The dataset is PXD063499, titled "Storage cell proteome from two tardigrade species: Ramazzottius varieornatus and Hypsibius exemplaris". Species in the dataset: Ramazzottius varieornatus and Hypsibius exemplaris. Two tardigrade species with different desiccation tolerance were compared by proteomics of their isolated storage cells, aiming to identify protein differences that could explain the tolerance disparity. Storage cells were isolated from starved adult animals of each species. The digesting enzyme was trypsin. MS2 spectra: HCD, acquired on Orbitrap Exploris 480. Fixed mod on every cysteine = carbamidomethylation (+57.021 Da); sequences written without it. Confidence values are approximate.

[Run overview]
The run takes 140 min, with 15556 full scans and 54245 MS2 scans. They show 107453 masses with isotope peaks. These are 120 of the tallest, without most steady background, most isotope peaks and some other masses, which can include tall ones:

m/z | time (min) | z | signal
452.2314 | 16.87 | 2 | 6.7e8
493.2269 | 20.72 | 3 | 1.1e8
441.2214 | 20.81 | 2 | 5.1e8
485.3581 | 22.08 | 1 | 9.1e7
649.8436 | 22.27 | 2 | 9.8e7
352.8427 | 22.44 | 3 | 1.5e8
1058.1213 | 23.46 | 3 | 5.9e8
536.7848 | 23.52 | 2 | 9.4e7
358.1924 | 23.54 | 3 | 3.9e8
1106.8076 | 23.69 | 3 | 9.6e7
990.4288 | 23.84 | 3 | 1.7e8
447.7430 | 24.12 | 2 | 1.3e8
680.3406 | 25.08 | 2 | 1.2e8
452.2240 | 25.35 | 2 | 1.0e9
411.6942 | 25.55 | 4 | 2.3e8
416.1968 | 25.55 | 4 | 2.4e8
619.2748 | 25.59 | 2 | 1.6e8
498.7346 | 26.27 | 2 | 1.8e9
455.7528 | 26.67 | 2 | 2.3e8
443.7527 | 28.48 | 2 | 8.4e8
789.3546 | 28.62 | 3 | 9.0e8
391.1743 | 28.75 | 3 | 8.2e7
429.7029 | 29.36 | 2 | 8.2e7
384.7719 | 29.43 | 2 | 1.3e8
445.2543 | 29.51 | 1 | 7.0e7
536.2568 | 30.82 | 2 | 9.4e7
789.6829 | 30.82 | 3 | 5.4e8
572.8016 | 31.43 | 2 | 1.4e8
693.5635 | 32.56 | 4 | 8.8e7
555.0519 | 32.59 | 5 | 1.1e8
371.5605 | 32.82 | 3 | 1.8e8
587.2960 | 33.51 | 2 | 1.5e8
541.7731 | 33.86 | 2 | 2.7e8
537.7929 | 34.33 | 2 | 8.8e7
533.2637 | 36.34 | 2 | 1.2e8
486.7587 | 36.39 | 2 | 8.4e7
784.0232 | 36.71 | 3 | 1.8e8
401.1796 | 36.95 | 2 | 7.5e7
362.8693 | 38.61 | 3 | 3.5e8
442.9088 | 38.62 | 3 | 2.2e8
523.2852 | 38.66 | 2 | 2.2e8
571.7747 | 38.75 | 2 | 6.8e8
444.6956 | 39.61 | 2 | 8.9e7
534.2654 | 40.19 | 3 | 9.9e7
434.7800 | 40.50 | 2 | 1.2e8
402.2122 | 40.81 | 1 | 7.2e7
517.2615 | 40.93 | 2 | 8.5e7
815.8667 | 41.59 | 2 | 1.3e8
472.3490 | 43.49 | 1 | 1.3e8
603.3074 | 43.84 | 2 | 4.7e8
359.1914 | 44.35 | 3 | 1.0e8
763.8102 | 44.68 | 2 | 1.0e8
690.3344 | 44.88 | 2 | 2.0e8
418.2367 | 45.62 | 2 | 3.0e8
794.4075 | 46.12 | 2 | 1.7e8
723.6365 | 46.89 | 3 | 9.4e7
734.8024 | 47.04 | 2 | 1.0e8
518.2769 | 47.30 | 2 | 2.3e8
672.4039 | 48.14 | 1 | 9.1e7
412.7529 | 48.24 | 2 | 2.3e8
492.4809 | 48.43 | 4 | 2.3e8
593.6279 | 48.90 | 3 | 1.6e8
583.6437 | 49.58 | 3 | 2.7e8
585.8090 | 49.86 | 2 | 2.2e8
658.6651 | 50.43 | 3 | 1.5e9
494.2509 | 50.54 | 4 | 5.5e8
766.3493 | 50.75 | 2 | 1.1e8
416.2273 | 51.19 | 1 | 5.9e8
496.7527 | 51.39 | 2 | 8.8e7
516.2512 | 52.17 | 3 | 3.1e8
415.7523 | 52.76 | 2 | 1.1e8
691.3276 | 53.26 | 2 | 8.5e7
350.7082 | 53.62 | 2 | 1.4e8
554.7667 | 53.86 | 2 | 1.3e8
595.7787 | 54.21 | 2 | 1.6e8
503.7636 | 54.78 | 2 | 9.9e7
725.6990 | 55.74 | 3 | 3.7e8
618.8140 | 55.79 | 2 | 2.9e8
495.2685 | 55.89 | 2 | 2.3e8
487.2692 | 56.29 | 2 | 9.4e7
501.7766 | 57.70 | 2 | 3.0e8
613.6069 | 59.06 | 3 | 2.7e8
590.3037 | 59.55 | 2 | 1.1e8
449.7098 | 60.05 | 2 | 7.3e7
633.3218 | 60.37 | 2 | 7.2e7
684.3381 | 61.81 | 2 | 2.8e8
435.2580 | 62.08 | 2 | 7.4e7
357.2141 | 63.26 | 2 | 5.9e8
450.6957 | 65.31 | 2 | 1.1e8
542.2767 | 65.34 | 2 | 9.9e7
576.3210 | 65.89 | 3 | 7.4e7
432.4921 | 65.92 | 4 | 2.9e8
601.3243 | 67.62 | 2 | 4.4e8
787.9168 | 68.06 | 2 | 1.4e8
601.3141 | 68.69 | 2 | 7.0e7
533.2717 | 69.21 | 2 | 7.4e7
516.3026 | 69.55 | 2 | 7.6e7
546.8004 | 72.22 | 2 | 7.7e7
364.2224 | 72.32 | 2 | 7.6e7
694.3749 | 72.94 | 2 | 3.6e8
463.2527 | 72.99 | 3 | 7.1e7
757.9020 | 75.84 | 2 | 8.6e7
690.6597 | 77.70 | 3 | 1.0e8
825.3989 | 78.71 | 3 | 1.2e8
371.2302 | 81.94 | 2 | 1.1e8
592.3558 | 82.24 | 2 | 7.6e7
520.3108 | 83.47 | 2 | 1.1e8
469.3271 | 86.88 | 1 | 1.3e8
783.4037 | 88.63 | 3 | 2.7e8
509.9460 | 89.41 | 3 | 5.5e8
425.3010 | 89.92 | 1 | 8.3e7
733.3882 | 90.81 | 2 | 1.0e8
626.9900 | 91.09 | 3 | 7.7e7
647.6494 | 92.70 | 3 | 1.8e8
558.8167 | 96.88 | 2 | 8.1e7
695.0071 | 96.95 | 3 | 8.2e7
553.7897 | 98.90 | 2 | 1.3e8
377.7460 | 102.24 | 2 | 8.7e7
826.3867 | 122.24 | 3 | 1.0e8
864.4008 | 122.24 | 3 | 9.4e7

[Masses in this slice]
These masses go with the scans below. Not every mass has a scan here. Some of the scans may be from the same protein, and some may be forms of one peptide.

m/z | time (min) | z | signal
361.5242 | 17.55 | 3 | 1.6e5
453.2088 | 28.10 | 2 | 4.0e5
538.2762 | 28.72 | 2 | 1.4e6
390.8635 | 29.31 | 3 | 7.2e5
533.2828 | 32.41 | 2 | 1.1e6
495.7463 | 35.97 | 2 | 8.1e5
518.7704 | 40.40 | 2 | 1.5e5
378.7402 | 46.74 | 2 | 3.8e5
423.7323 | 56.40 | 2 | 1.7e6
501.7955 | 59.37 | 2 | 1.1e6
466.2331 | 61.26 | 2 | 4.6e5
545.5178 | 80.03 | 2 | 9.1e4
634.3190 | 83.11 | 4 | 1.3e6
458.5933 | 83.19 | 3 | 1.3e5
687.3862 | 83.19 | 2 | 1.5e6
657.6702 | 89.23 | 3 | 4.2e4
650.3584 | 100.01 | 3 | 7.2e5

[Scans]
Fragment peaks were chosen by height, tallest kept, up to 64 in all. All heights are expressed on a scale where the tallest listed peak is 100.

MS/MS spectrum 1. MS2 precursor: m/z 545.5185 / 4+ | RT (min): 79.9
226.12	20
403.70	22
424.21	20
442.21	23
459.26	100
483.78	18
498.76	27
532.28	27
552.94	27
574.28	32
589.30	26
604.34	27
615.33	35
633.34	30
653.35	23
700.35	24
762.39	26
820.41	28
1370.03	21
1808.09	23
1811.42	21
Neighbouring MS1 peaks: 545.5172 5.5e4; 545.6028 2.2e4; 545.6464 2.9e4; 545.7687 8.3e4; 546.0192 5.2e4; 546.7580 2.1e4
Matches:
- VREFTM(+15.99)AEIEHFVDPTNK (probable)
From: Glycine--tRNA ligase (RvY_09572-1, A0A1D1VBZ8)
Peaks accounted for: 459.26 = y_4, 574.28 = y_5, 820.41 = y_7, 700.35 = y_12 2+, 532.28 = b_4, 633.34 = b_5, 615.33 = b_5-H2O

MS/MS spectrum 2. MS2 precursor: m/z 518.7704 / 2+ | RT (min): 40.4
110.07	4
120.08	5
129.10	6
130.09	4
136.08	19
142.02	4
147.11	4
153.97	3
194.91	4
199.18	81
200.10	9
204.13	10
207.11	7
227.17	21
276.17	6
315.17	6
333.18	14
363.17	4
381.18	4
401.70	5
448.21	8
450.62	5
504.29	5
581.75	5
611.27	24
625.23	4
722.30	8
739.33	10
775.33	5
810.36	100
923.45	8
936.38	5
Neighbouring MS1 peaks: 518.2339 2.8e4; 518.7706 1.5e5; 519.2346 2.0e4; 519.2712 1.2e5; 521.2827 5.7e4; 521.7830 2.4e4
Matches:
- IIAQYDEGK (probable)
From: Uncharacterized protein (RvY_17074-1, A0A1D1W6Z4)
Peaks accounted for: 147.11 = y_1, 204.13 = y_2, 333.18 = y_3, 448.21 = y_4, 611.27 = y_5, 739.33 = y_6, 810.36 = y_7, 923.45 = y_8, 227.17 = b_2, 129.10 = y_1-H2O, 130.09 = y_1-NH3, 315.17 = y_3-H2O, 722.30 = y_6-NH3, 199.18 = a_2, 200.10 = internal-AQ, 363.17 = internal-AQY, 136.08 = Imm-Y

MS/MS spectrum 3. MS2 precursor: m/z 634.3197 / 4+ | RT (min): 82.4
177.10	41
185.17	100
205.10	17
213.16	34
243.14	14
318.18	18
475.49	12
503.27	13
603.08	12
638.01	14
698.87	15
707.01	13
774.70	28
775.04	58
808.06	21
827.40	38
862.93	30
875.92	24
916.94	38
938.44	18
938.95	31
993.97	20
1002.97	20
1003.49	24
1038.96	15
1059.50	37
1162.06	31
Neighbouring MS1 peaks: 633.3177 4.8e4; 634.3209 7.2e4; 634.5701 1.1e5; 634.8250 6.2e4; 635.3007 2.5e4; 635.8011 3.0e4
Matches: no reliable match

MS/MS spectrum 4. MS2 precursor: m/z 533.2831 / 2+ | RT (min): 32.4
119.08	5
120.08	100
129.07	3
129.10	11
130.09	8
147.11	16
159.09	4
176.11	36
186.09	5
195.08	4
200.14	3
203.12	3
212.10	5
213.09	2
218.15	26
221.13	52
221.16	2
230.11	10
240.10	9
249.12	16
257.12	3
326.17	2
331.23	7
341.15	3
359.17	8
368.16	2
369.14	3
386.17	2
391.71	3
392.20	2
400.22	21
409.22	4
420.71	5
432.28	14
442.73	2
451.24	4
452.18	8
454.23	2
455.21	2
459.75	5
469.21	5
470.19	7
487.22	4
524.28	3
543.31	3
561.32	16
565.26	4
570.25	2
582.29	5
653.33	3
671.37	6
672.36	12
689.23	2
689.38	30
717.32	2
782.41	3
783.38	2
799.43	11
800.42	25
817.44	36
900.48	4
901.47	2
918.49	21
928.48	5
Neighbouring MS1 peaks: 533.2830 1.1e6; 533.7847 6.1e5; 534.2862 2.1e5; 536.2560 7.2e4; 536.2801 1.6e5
Matches:
- FTQQETIAK (confident)
From: Glycine--tRNA ligase (RvY_09572-1, A0A1D1VBZ8)
Peaks accounted for: 147.11 = y_1, 218.15 = y_2, 331.23 = y_3, 432.28 = y_4, 561.32 = y_5, 689.38 = y_6, 817.44 = y_7, 409.22 = y_7 2+, 918.49 = y_8, 459.75 = y_8 2+, 249.12 = b_2, 129.10 = y_1-H2O, 130.09 = y_1-NH3, 200.14 = y_2-H2O, 543.31 = y_5-H2O, 671.37 = y_6-H2O, 672.36 = y_6-NH3, 799.43 = y_7-H2O, 800.42 = y_7-NH3, 400.22 = y_7-H2O 2+, 900.48 = y_8-H2O, 901.47 = y_8-NH3, 451.24 = y_8-NH3 2+, 717.32 = b_6-H2O, 221.13 = a_2, 524.28 = parent-H2O 2+, 212.10 = internal-TQ-H2O, 230.11 = internal-TQ, 257.12 = internal-QQ, 368.16 = internal-QQE-H2O, 386.17 = internal-QQE, 487.22 = internal-TQQE, 120.08 = Imm-F

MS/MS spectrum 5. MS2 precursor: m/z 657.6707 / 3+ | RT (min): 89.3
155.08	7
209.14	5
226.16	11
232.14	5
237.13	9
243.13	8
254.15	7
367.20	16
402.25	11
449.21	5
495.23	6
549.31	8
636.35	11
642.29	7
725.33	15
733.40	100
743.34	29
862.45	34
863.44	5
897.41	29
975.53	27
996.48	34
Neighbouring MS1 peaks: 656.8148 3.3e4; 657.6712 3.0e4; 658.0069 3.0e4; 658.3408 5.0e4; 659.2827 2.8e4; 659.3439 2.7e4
Matches:
- HVEEFTPGVIEPSFGIGR (confident)
From: Glycine--tRNA ligase (RvY_09572-1, A0A1D1VBZ8)
Peaks accounted for: 232.14 = y_2, 402.25 = y_4, 549.31 = y_5, 636.35 = y_6, 733.40 = y_7, 367.20 = y_7 2+, 862.45 = y_8, 975.53 = y_9, 237.13 = b_2, 495.23 = b_4, 642.29 = b_5, 743.34 = b_6, 897.41 = b_8, 449.21 = b_8 2+, 996.48 = b_9, 725.33 = b_6-H2O, 209.14 = a_2, 155.08 = internal-PG, 243.13 = internal-IE, 254.15 = internal-PGV

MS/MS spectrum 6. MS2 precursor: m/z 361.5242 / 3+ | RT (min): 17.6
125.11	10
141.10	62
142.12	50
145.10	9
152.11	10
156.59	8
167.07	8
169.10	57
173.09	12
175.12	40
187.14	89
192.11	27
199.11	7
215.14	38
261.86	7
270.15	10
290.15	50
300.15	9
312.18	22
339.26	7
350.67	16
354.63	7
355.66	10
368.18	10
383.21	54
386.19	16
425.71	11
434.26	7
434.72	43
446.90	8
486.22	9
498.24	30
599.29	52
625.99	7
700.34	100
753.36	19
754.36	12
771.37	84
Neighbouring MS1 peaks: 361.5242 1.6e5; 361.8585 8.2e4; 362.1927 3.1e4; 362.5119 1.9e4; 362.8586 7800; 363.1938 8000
Matches:
- ITPATTDAHR (confident)
From: mannitol 2-dehydrogenase (RvY_05740-1, A0A1D1V1N9)
Peaks accounted for: 175.12 = y_1, 312.18 = y_2, 156.59 = y_2 2+, 383.21 = y_3, 192.11 = y_3 2+, 498.24 = y_4, 599.29 = y_5, 300.15 = y_5 2+, 700.34 = y_6, 350.67 = y_6 2+, 386.19 = y_7 2+, 434.72 = y_8 2+, 290.15 = y_8 3+, 215.14 = b_2, 754.36 = y_7-NH3, 425.71 = y_8-H2O 2+, 187.14 = a_2, 141.10 = internal-PA-CO, 145.10 = internal-AT-CO, 169.10 = internal-PA, 173.09 = internal-AT, 199.11 = internal-TP, 270.15 = internal-TPA

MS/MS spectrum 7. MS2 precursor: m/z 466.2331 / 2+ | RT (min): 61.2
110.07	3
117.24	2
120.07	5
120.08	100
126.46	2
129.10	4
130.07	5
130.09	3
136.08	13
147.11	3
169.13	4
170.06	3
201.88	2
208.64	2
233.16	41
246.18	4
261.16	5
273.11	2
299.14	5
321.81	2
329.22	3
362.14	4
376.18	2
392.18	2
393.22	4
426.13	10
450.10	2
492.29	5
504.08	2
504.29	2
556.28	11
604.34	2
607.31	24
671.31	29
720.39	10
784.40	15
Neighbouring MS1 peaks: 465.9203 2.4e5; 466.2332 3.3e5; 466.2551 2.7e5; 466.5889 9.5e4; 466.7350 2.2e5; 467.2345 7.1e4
Matches:
- FLDYM(+15.99)VK (confident)
From: Glycine--tRNA ligase (RvY_09572-1, A0A1D1VBZ8)
Peaks accounted for: 147.11 = y_1, 246.18 = y_2, 393.22 = y_3, 556.28 = y_4, 671.31 = y_5, 784.40 = y_6, 261.16 = b_2, 376.18 = b_3, 129.10 = y_1-H2O, 130.09 = y_1-NH3, 329.22 = y_3-CH4SO, 492.29 = y_4-CH4SO, 607.31 = y_5-CH4SO, 720.39 = y_6-CH4SO, 233.16 = a_2, 426.13 = internal-DYM(+15.99), 120.08 = Imm-F, 136.08 = Imm-Y

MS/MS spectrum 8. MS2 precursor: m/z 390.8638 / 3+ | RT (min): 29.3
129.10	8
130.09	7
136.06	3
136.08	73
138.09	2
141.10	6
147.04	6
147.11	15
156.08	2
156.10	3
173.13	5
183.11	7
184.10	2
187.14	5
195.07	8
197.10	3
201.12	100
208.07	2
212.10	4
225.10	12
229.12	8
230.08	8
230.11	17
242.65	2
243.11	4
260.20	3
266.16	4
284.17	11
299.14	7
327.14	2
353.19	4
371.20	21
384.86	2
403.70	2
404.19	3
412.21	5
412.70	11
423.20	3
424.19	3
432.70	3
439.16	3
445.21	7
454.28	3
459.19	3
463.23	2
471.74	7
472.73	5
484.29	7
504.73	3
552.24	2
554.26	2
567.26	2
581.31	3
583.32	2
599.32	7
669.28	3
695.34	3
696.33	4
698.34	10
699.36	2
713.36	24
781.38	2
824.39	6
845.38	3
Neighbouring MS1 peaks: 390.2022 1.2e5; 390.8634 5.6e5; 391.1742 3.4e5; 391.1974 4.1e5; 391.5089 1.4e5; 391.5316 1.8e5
Matches:
- DLTQNDISHK (confident)
From: Glycine--tRNA ligase (RvY_09572-1, A0A1D1VBZ8)
Peaks accounted for: 147.11 = y_1, 284.17 = y_2, 371.20 = y_3, 484.29 = y_4, 242.65 = y_4 2+, 599.32 = y_5, 713.36 = y_6, 471.74 = y_8 2+, 229.12 = b_2, 129.10 = y_1-H2O, 130.09 = y_1-NH3, 266.16 = y_2-H2O, 353.19 = y_3-H2O, 581.31 = y_5-H2O, 696.33 = y_6-NH3, 824.39 = y_7-NH3, 412.21 = y_7-H2O 2+, 412.70 = y_7-NH3 2+, 463.23 = y_8-NH3 2+, 554.26 = b_5-H2O, 669.28 = b_6-H2O, 201.12 = a_2, 384.86 = parent-H2O 3+, 197.10 = internal-SH-CO, 212.10 = internal-TQ-H2O, 225.10 = internal-SH, 230.11 = internal-TQ, 243.11 = internal-QN, 459.19 = internal-TQND

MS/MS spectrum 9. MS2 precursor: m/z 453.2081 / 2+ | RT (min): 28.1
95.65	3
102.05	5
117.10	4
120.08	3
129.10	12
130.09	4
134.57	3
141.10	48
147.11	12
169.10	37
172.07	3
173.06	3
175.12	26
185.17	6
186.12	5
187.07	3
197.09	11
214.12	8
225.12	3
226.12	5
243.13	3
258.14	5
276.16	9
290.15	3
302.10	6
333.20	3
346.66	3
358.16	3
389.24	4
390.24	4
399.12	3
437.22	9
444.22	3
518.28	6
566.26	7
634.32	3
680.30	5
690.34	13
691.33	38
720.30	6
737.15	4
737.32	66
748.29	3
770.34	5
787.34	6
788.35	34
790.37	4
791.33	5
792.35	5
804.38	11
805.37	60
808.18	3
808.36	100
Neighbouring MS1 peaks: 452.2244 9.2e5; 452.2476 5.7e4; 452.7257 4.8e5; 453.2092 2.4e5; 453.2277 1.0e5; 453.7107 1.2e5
Matches:
- PAGNEFDR (confident)
From: Glycine--tRNA ligase (RvY_09572-1, A0A1D1VBZ8)
Peaks accounted for: 175.12 = y_1, 290.15 = y_2, 437.22 = y_3, 566.26 = y_4, 680.30 = y_5, 737.32 = y_6, 808.36 = y_7, 169.10 = b_2, 226.12 = b_3, 720.30 = y_6-NH3, 791.33 = y_7-NH3, 141.10 = a_2, 172.07 = internal-GN, 102.05 = Imm-E, 120.08 = Imm-F

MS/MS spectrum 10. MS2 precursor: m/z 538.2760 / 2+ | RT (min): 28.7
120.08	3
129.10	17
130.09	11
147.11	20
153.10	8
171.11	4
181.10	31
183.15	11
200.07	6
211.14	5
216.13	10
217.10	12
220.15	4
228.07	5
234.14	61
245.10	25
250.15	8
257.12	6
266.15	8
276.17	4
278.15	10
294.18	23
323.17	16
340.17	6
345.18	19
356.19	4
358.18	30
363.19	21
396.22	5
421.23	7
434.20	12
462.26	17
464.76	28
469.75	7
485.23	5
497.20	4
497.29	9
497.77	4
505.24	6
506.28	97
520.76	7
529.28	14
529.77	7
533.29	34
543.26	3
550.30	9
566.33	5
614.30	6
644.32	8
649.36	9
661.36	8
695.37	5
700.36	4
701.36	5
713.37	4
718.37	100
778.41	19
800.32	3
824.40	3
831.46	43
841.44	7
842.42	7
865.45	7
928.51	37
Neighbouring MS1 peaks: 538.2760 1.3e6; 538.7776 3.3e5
Matches:
- M(+15.99)PIGQAVESK (confident)
From: Glycine--tRNA ligase (RvY_09572-1, A0A1D1VBZ8)
Peaks accounted for: 147.11 = y_1, 234.14 = y_2, 363.19 = y_3, 462.26 = y_4, 533.29 = y_5, 661.36 = y_6, 718.37 = y_7, 831.46 = y_8, 928.51 = y_9, 464.76 = y_9 2+, 245.10 = b_2, 358.18 = b_3, 543.26 = b_5, 614.30 = b_6, 713.37 = b_7, 129.10 = y_1-H2O, 130.09 = y_1-NH3, 216.13 = y_2-H2O, 345.18 = y_3-H2O, 644.32 = y_6-NH3, 700.36 = y_7-H2O, 181.10 = b_2-CH4SO, 294.18 = b_3-CH4SO, 340.17 = b_3-H2O, 550.30 = b_6-CH4SO, 778.41 = b_8-CH4SO, 824.40 = b_8-H2O, 865.45 = b_9-CH4SO, 217.10 = a_2, 506.28 = parent-CH4SO 2+, 529.28 = parent-H2O 2+, 171.11 = internal-IG, 183.15 = internal-PI-CO, 211.14 = internal-PI, 257.12 = internal-GQA, 356.19 = internal-GQAV, 396.22 = internal-PIGQ, 566.33 = internal-PIGQAV

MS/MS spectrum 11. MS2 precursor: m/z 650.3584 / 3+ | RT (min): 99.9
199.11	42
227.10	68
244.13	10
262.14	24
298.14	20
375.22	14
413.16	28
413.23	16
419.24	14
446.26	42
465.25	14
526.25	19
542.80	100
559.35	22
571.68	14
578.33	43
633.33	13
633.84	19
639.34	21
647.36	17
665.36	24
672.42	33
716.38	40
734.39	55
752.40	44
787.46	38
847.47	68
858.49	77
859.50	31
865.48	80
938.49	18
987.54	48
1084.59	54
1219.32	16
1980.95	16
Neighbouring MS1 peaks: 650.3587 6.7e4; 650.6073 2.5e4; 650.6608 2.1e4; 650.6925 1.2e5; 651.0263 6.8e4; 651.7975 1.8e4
Matches:
- VLDHLSSLPEADLLALDK (confident)
From: Glycine--tRNA ligase (RvY_09572-1, A0A1D1VBZ8)
Peaks accounted for: 262.14 = y_2, 375.22 = y_3, 446.26 = y_4, 559.35 = y_5, 672.42 = y_6, 787.46 = y_7, 858.49 = y_8, 987.54 = y_9, 1084.59 = y_10, 542.80 = y_10 2+, 465.25 = b_4, 578.33 = b_5, 665.36 = b_6, 752.40 = b_7, 865.48 = b_8, 647.36 = b_6-H2O, 734.39 = b_7-H2O, 847.47 = b_8-H2O, 199.11 = internal-PE-CO, 227.10 = internal-PE, 298.14 = internal-PEA, 413.16 = internal-PEAD, 526.25 = internal-PEADL, 639.34 = internal-PEADLL

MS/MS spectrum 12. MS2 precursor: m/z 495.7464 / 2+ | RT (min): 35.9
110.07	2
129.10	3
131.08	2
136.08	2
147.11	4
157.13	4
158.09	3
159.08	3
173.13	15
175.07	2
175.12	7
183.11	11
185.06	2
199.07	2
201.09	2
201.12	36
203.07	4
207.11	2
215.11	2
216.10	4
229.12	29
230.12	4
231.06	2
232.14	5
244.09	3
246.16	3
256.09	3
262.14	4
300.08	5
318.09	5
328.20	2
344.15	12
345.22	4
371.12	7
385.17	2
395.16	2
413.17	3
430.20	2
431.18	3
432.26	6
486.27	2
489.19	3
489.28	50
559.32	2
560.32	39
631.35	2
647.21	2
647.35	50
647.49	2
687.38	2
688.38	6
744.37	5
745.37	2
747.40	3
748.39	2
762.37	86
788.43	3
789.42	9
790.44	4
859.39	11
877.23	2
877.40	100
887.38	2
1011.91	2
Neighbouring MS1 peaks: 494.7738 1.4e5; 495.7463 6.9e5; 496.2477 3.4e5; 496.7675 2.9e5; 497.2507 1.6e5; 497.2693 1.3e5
Matches:
- IDDSAGSIGR (confident)
From: Glycine--tRNA ligase (RvY_09572-1, A0A1D1VBZ8)
Peaks accounted for: 175.12 = y_1, 232.14 = y_2, 345.22 = y_3, 432.26 = y_4, 489.28 = y_5, 560.32 = y_6, 647.35 = y_7, 762.37 = y_8, 877.40 = y_9, 229.12 = b_2, 344.15 = b_3, 431.18 = b_4, 158.09 = y_1-NH3, 215.11 = y_2-NH3, 328.20 = y_3-NH3, 859.39 = y_9-H2O, 430.20 = y_9-H2O 2+, 413.17 = b_4-H2O, 201.12 = a_2, 131.08 = internal-SA-CO, 159.08 = internal-SA, 175.07 = internal-DS-CO, 185.06 = internal-DS-H2O, 203.07 = internal-DS, 216.10 = internal-SAG, 231.06 = internal-DD, 300.08 = internal-DDS-H2O, 318.09 = internal-DDS

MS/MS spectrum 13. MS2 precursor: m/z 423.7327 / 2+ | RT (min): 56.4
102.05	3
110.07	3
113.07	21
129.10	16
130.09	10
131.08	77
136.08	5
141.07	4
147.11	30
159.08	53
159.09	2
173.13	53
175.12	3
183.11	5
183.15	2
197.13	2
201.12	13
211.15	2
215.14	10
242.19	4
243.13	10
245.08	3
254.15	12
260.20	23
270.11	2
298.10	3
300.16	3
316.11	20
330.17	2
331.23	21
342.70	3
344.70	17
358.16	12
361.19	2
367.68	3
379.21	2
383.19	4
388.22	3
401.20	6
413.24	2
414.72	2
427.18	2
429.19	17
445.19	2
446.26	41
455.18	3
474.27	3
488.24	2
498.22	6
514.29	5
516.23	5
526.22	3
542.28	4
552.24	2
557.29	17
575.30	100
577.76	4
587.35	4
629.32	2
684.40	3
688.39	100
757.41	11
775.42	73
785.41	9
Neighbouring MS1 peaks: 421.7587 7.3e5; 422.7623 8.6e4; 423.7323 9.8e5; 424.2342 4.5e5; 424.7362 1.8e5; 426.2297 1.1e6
Matches:
- ASLEDALK (confident)
From: Glycine--tRNA ligase (RvY_09572-1, A0A1D1VBZ8)
Peaks accounted for: 147.11 = y_1, 260.20 = y_2, 331.23 = y_3, 446.26 = y_4, 575.30 = y_5, 688.39 = y_6, 344.70 = y_6 2+, 775.42 = y_7, 388.22 = y_7 2+, 159.08 = b_2, 401.20 = b_4, 516.23 = b_5, 129.10 = y_1-H2O, 130.09 = y_1-NH3, 242.19 = y_2-H2O, 557.29 = y_5-H2O, 757.41 = y_7-H2O, 379.21 = y_7-H2O 2+, 141.07 = b_2-H2O, 254.15 = b_3-H2O, 383.19 = b_4-H2O, 498.22 = b_5-H2O, 131.08 = a_2, 488.24 = a_5, 414.72 = parent-H2O 2+, 173.13 = internal-SL-CO, 183.11 = internal-SL-H2O, 201.12 = internal-SL, 215.14 = internal-LE-CO, 243.13 = internal-LE, 245.08 = internal-ED, 298.10 = internal-EDA-H2O, 300.16 = internal-DAL, 316.11 = internal-EDA, 330.17 = internal-SLE, 358.16 = internal-LED, 429.19 = internal-LEDA, 445.19 = internal-SLED, 102.05 = Imm-E

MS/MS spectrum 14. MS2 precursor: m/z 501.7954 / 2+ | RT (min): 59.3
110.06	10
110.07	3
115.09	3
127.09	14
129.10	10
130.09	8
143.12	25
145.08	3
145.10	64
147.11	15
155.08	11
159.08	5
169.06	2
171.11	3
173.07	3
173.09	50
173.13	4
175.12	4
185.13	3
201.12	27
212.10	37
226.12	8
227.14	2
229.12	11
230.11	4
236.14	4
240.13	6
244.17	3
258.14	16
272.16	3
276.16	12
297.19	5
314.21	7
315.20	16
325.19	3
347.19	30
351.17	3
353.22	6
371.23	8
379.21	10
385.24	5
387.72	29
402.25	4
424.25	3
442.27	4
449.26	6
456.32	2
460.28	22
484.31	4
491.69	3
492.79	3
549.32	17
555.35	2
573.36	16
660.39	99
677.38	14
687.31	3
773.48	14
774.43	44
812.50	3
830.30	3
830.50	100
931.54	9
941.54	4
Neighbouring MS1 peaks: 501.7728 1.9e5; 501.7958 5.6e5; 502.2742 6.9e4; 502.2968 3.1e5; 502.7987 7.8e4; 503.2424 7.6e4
Matches:
- ATGISLIAEK (confident)
From: Glycine--tRNA ligase (RvY_09572-1, A0A1D1VBZ8)
Peaks accounted for: 147.11 = y_1, 276.16 = y_2, 347.19 = y_3, 460.28 = y_4, 573.36 = y_5, 660.39 = y_6, 773.48 = y_7, 830.50 = y_8, 931.54 = y_9, 173.09 = b_2, 230.11 = b_3, 129.10 = y_1-H2O, 130.09 = y_1-NH3, 258.14 = y_2-H2O, 442.27 = y_4-H2O, 555.35 = y_5-H2O, 155.08 = b_2-H2O, 212.10 = b_3-H2O, 145.10 = a_2, 492.79 = parent-H2O 2+, 143.12 = internal-GI-CO, 159.08 = internal-TG, 171.11 = internal-GI, 173.13 = internal-IS-CO, 185.13 = internal-IA, 201.12 = internal-IS, 272.16 = internal-TGI, 314.21 = internal-ISL, 371.23 = internal-GISL, 385.24 = internal-SLIA

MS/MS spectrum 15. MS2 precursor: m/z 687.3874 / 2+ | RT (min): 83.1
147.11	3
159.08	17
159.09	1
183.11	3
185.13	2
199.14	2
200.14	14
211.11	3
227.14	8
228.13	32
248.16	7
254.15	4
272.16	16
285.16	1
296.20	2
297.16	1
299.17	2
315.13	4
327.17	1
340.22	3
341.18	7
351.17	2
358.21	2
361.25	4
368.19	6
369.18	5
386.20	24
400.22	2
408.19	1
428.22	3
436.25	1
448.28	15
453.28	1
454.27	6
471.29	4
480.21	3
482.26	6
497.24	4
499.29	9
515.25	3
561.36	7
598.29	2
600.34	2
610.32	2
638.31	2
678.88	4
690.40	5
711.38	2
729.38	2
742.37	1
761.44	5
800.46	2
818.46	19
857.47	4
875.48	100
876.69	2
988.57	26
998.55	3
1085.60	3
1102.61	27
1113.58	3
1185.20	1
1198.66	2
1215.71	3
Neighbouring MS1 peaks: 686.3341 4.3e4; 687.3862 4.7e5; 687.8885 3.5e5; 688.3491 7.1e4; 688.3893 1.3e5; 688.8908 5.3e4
Matches:
- SALNIGGAEISLTK (confident)
From: Glycine--tRNA ligase (RvY_09572-1, A0A1D1VBZ8)
Peaks accounted for: 147.11 = y_1, 248.16 = y_2, 361.25 = y_3, 448.28 = y_4, 561.36 = y_5, 690.40 = y_6, 761.44 = y_7, 818.46 = y_8, 875.48 = y_9, 988.57 = y_10, 1102.61 = y_11, 1215.71 = y_12, 159.08 = b_2, 272.16 = b_3, 386.20 = b_4, 499.29 = b_5, 800.46 = y_8-H2O, 857.47 = y_9-H2O, 254.15 = b_3-H2O, 368.19 = b_4-H2O, 369.18 = b_4-NH3, 482.26 = b_5-NH3, 358.21 = a_4, 471.29 = a_5, 678.88 = parent-NH3 2+, 185.13 = internal-AL, 200.14 = internal-LN-CO, 228.13 = internal-LN, 285.16 = internal-NIG, 299.17 = internal-ALN, 315.13 = internal-GGAE

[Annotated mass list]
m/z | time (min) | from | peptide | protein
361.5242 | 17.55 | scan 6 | ITPATTDAHR | mannitol 2-dehydrogenase (A0A1D1V1N9)
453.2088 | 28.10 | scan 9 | PAGNEFDR | Glycine--tRNA ligase (A0A1D1VBZ8)
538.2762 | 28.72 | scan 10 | M(+15.99)PIGQAVESK | Glycine--tRNA ligase (A0A1D1VBZ8)
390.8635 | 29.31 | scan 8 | DLTQNDISHK | Glycine--tRNA ligase (A0A1D1VBZ8)
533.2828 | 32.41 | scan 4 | FTQQETIAK | Glycine--tRNA ligase (A0A1D1VBZ8)
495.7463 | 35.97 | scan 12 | IDDSAGSIGR | Glycine--tRNA ligase (A0A1D1VBZ8)
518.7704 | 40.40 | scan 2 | IIAQYDEGK | Uncharacterized protein (A0A1D1W6Z4)
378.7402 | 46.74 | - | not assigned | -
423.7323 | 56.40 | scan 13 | ASLEDALK | Glycine--tRNA ligase (A0A1D1VBZ8)
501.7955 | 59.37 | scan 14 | ATGISLIAEK | Glycine--tRNA ligase (A0A1D1VBZ8)
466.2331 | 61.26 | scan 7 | FLDYM(+15.99)VK | Glycine--tRNA ligase (A0A1D1VBZ8)
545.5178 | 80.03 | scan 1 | VREFTM(+15.99)AEIEHFVDPTNK | Glycine--tRNA ligase (A0A1D1VBZ8)
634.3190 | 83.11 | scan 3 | not assigned | -
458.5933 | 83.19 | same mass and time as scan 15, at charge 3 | SALNIGGAEISLTK | Glycine--tRNA ligase (A0A1D1VBZ8)
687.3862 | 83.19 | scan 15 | SALNIGGAEISLTK | Glycine--tRNA ligase (A0A1D1VBZ8)
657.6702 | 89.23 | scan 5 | HVEEFTPGVIEPSFGIGR | Glycine--tRNA ligase (A0A1D1VBZ8)
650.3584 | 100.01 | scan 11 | VLDHLSSLPEADLLALDK | Glycine--tRNA ligase (A0A1D1VBZ8)

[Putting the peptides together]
- Scans 1, 4, 5, 7, 8, 9, 10, 11, 12, 13, 14 and 15: 12 peptides of Glycine--tRNA ligase (RvY_09572-1, A0A1D1VBZ8). These scans cover residues 119-126, 203-209, 225-232, 348-365, 395-404, 480-489, 520-537, 545-558, 571-588, 642-661 and 731-739 of its 741 residues.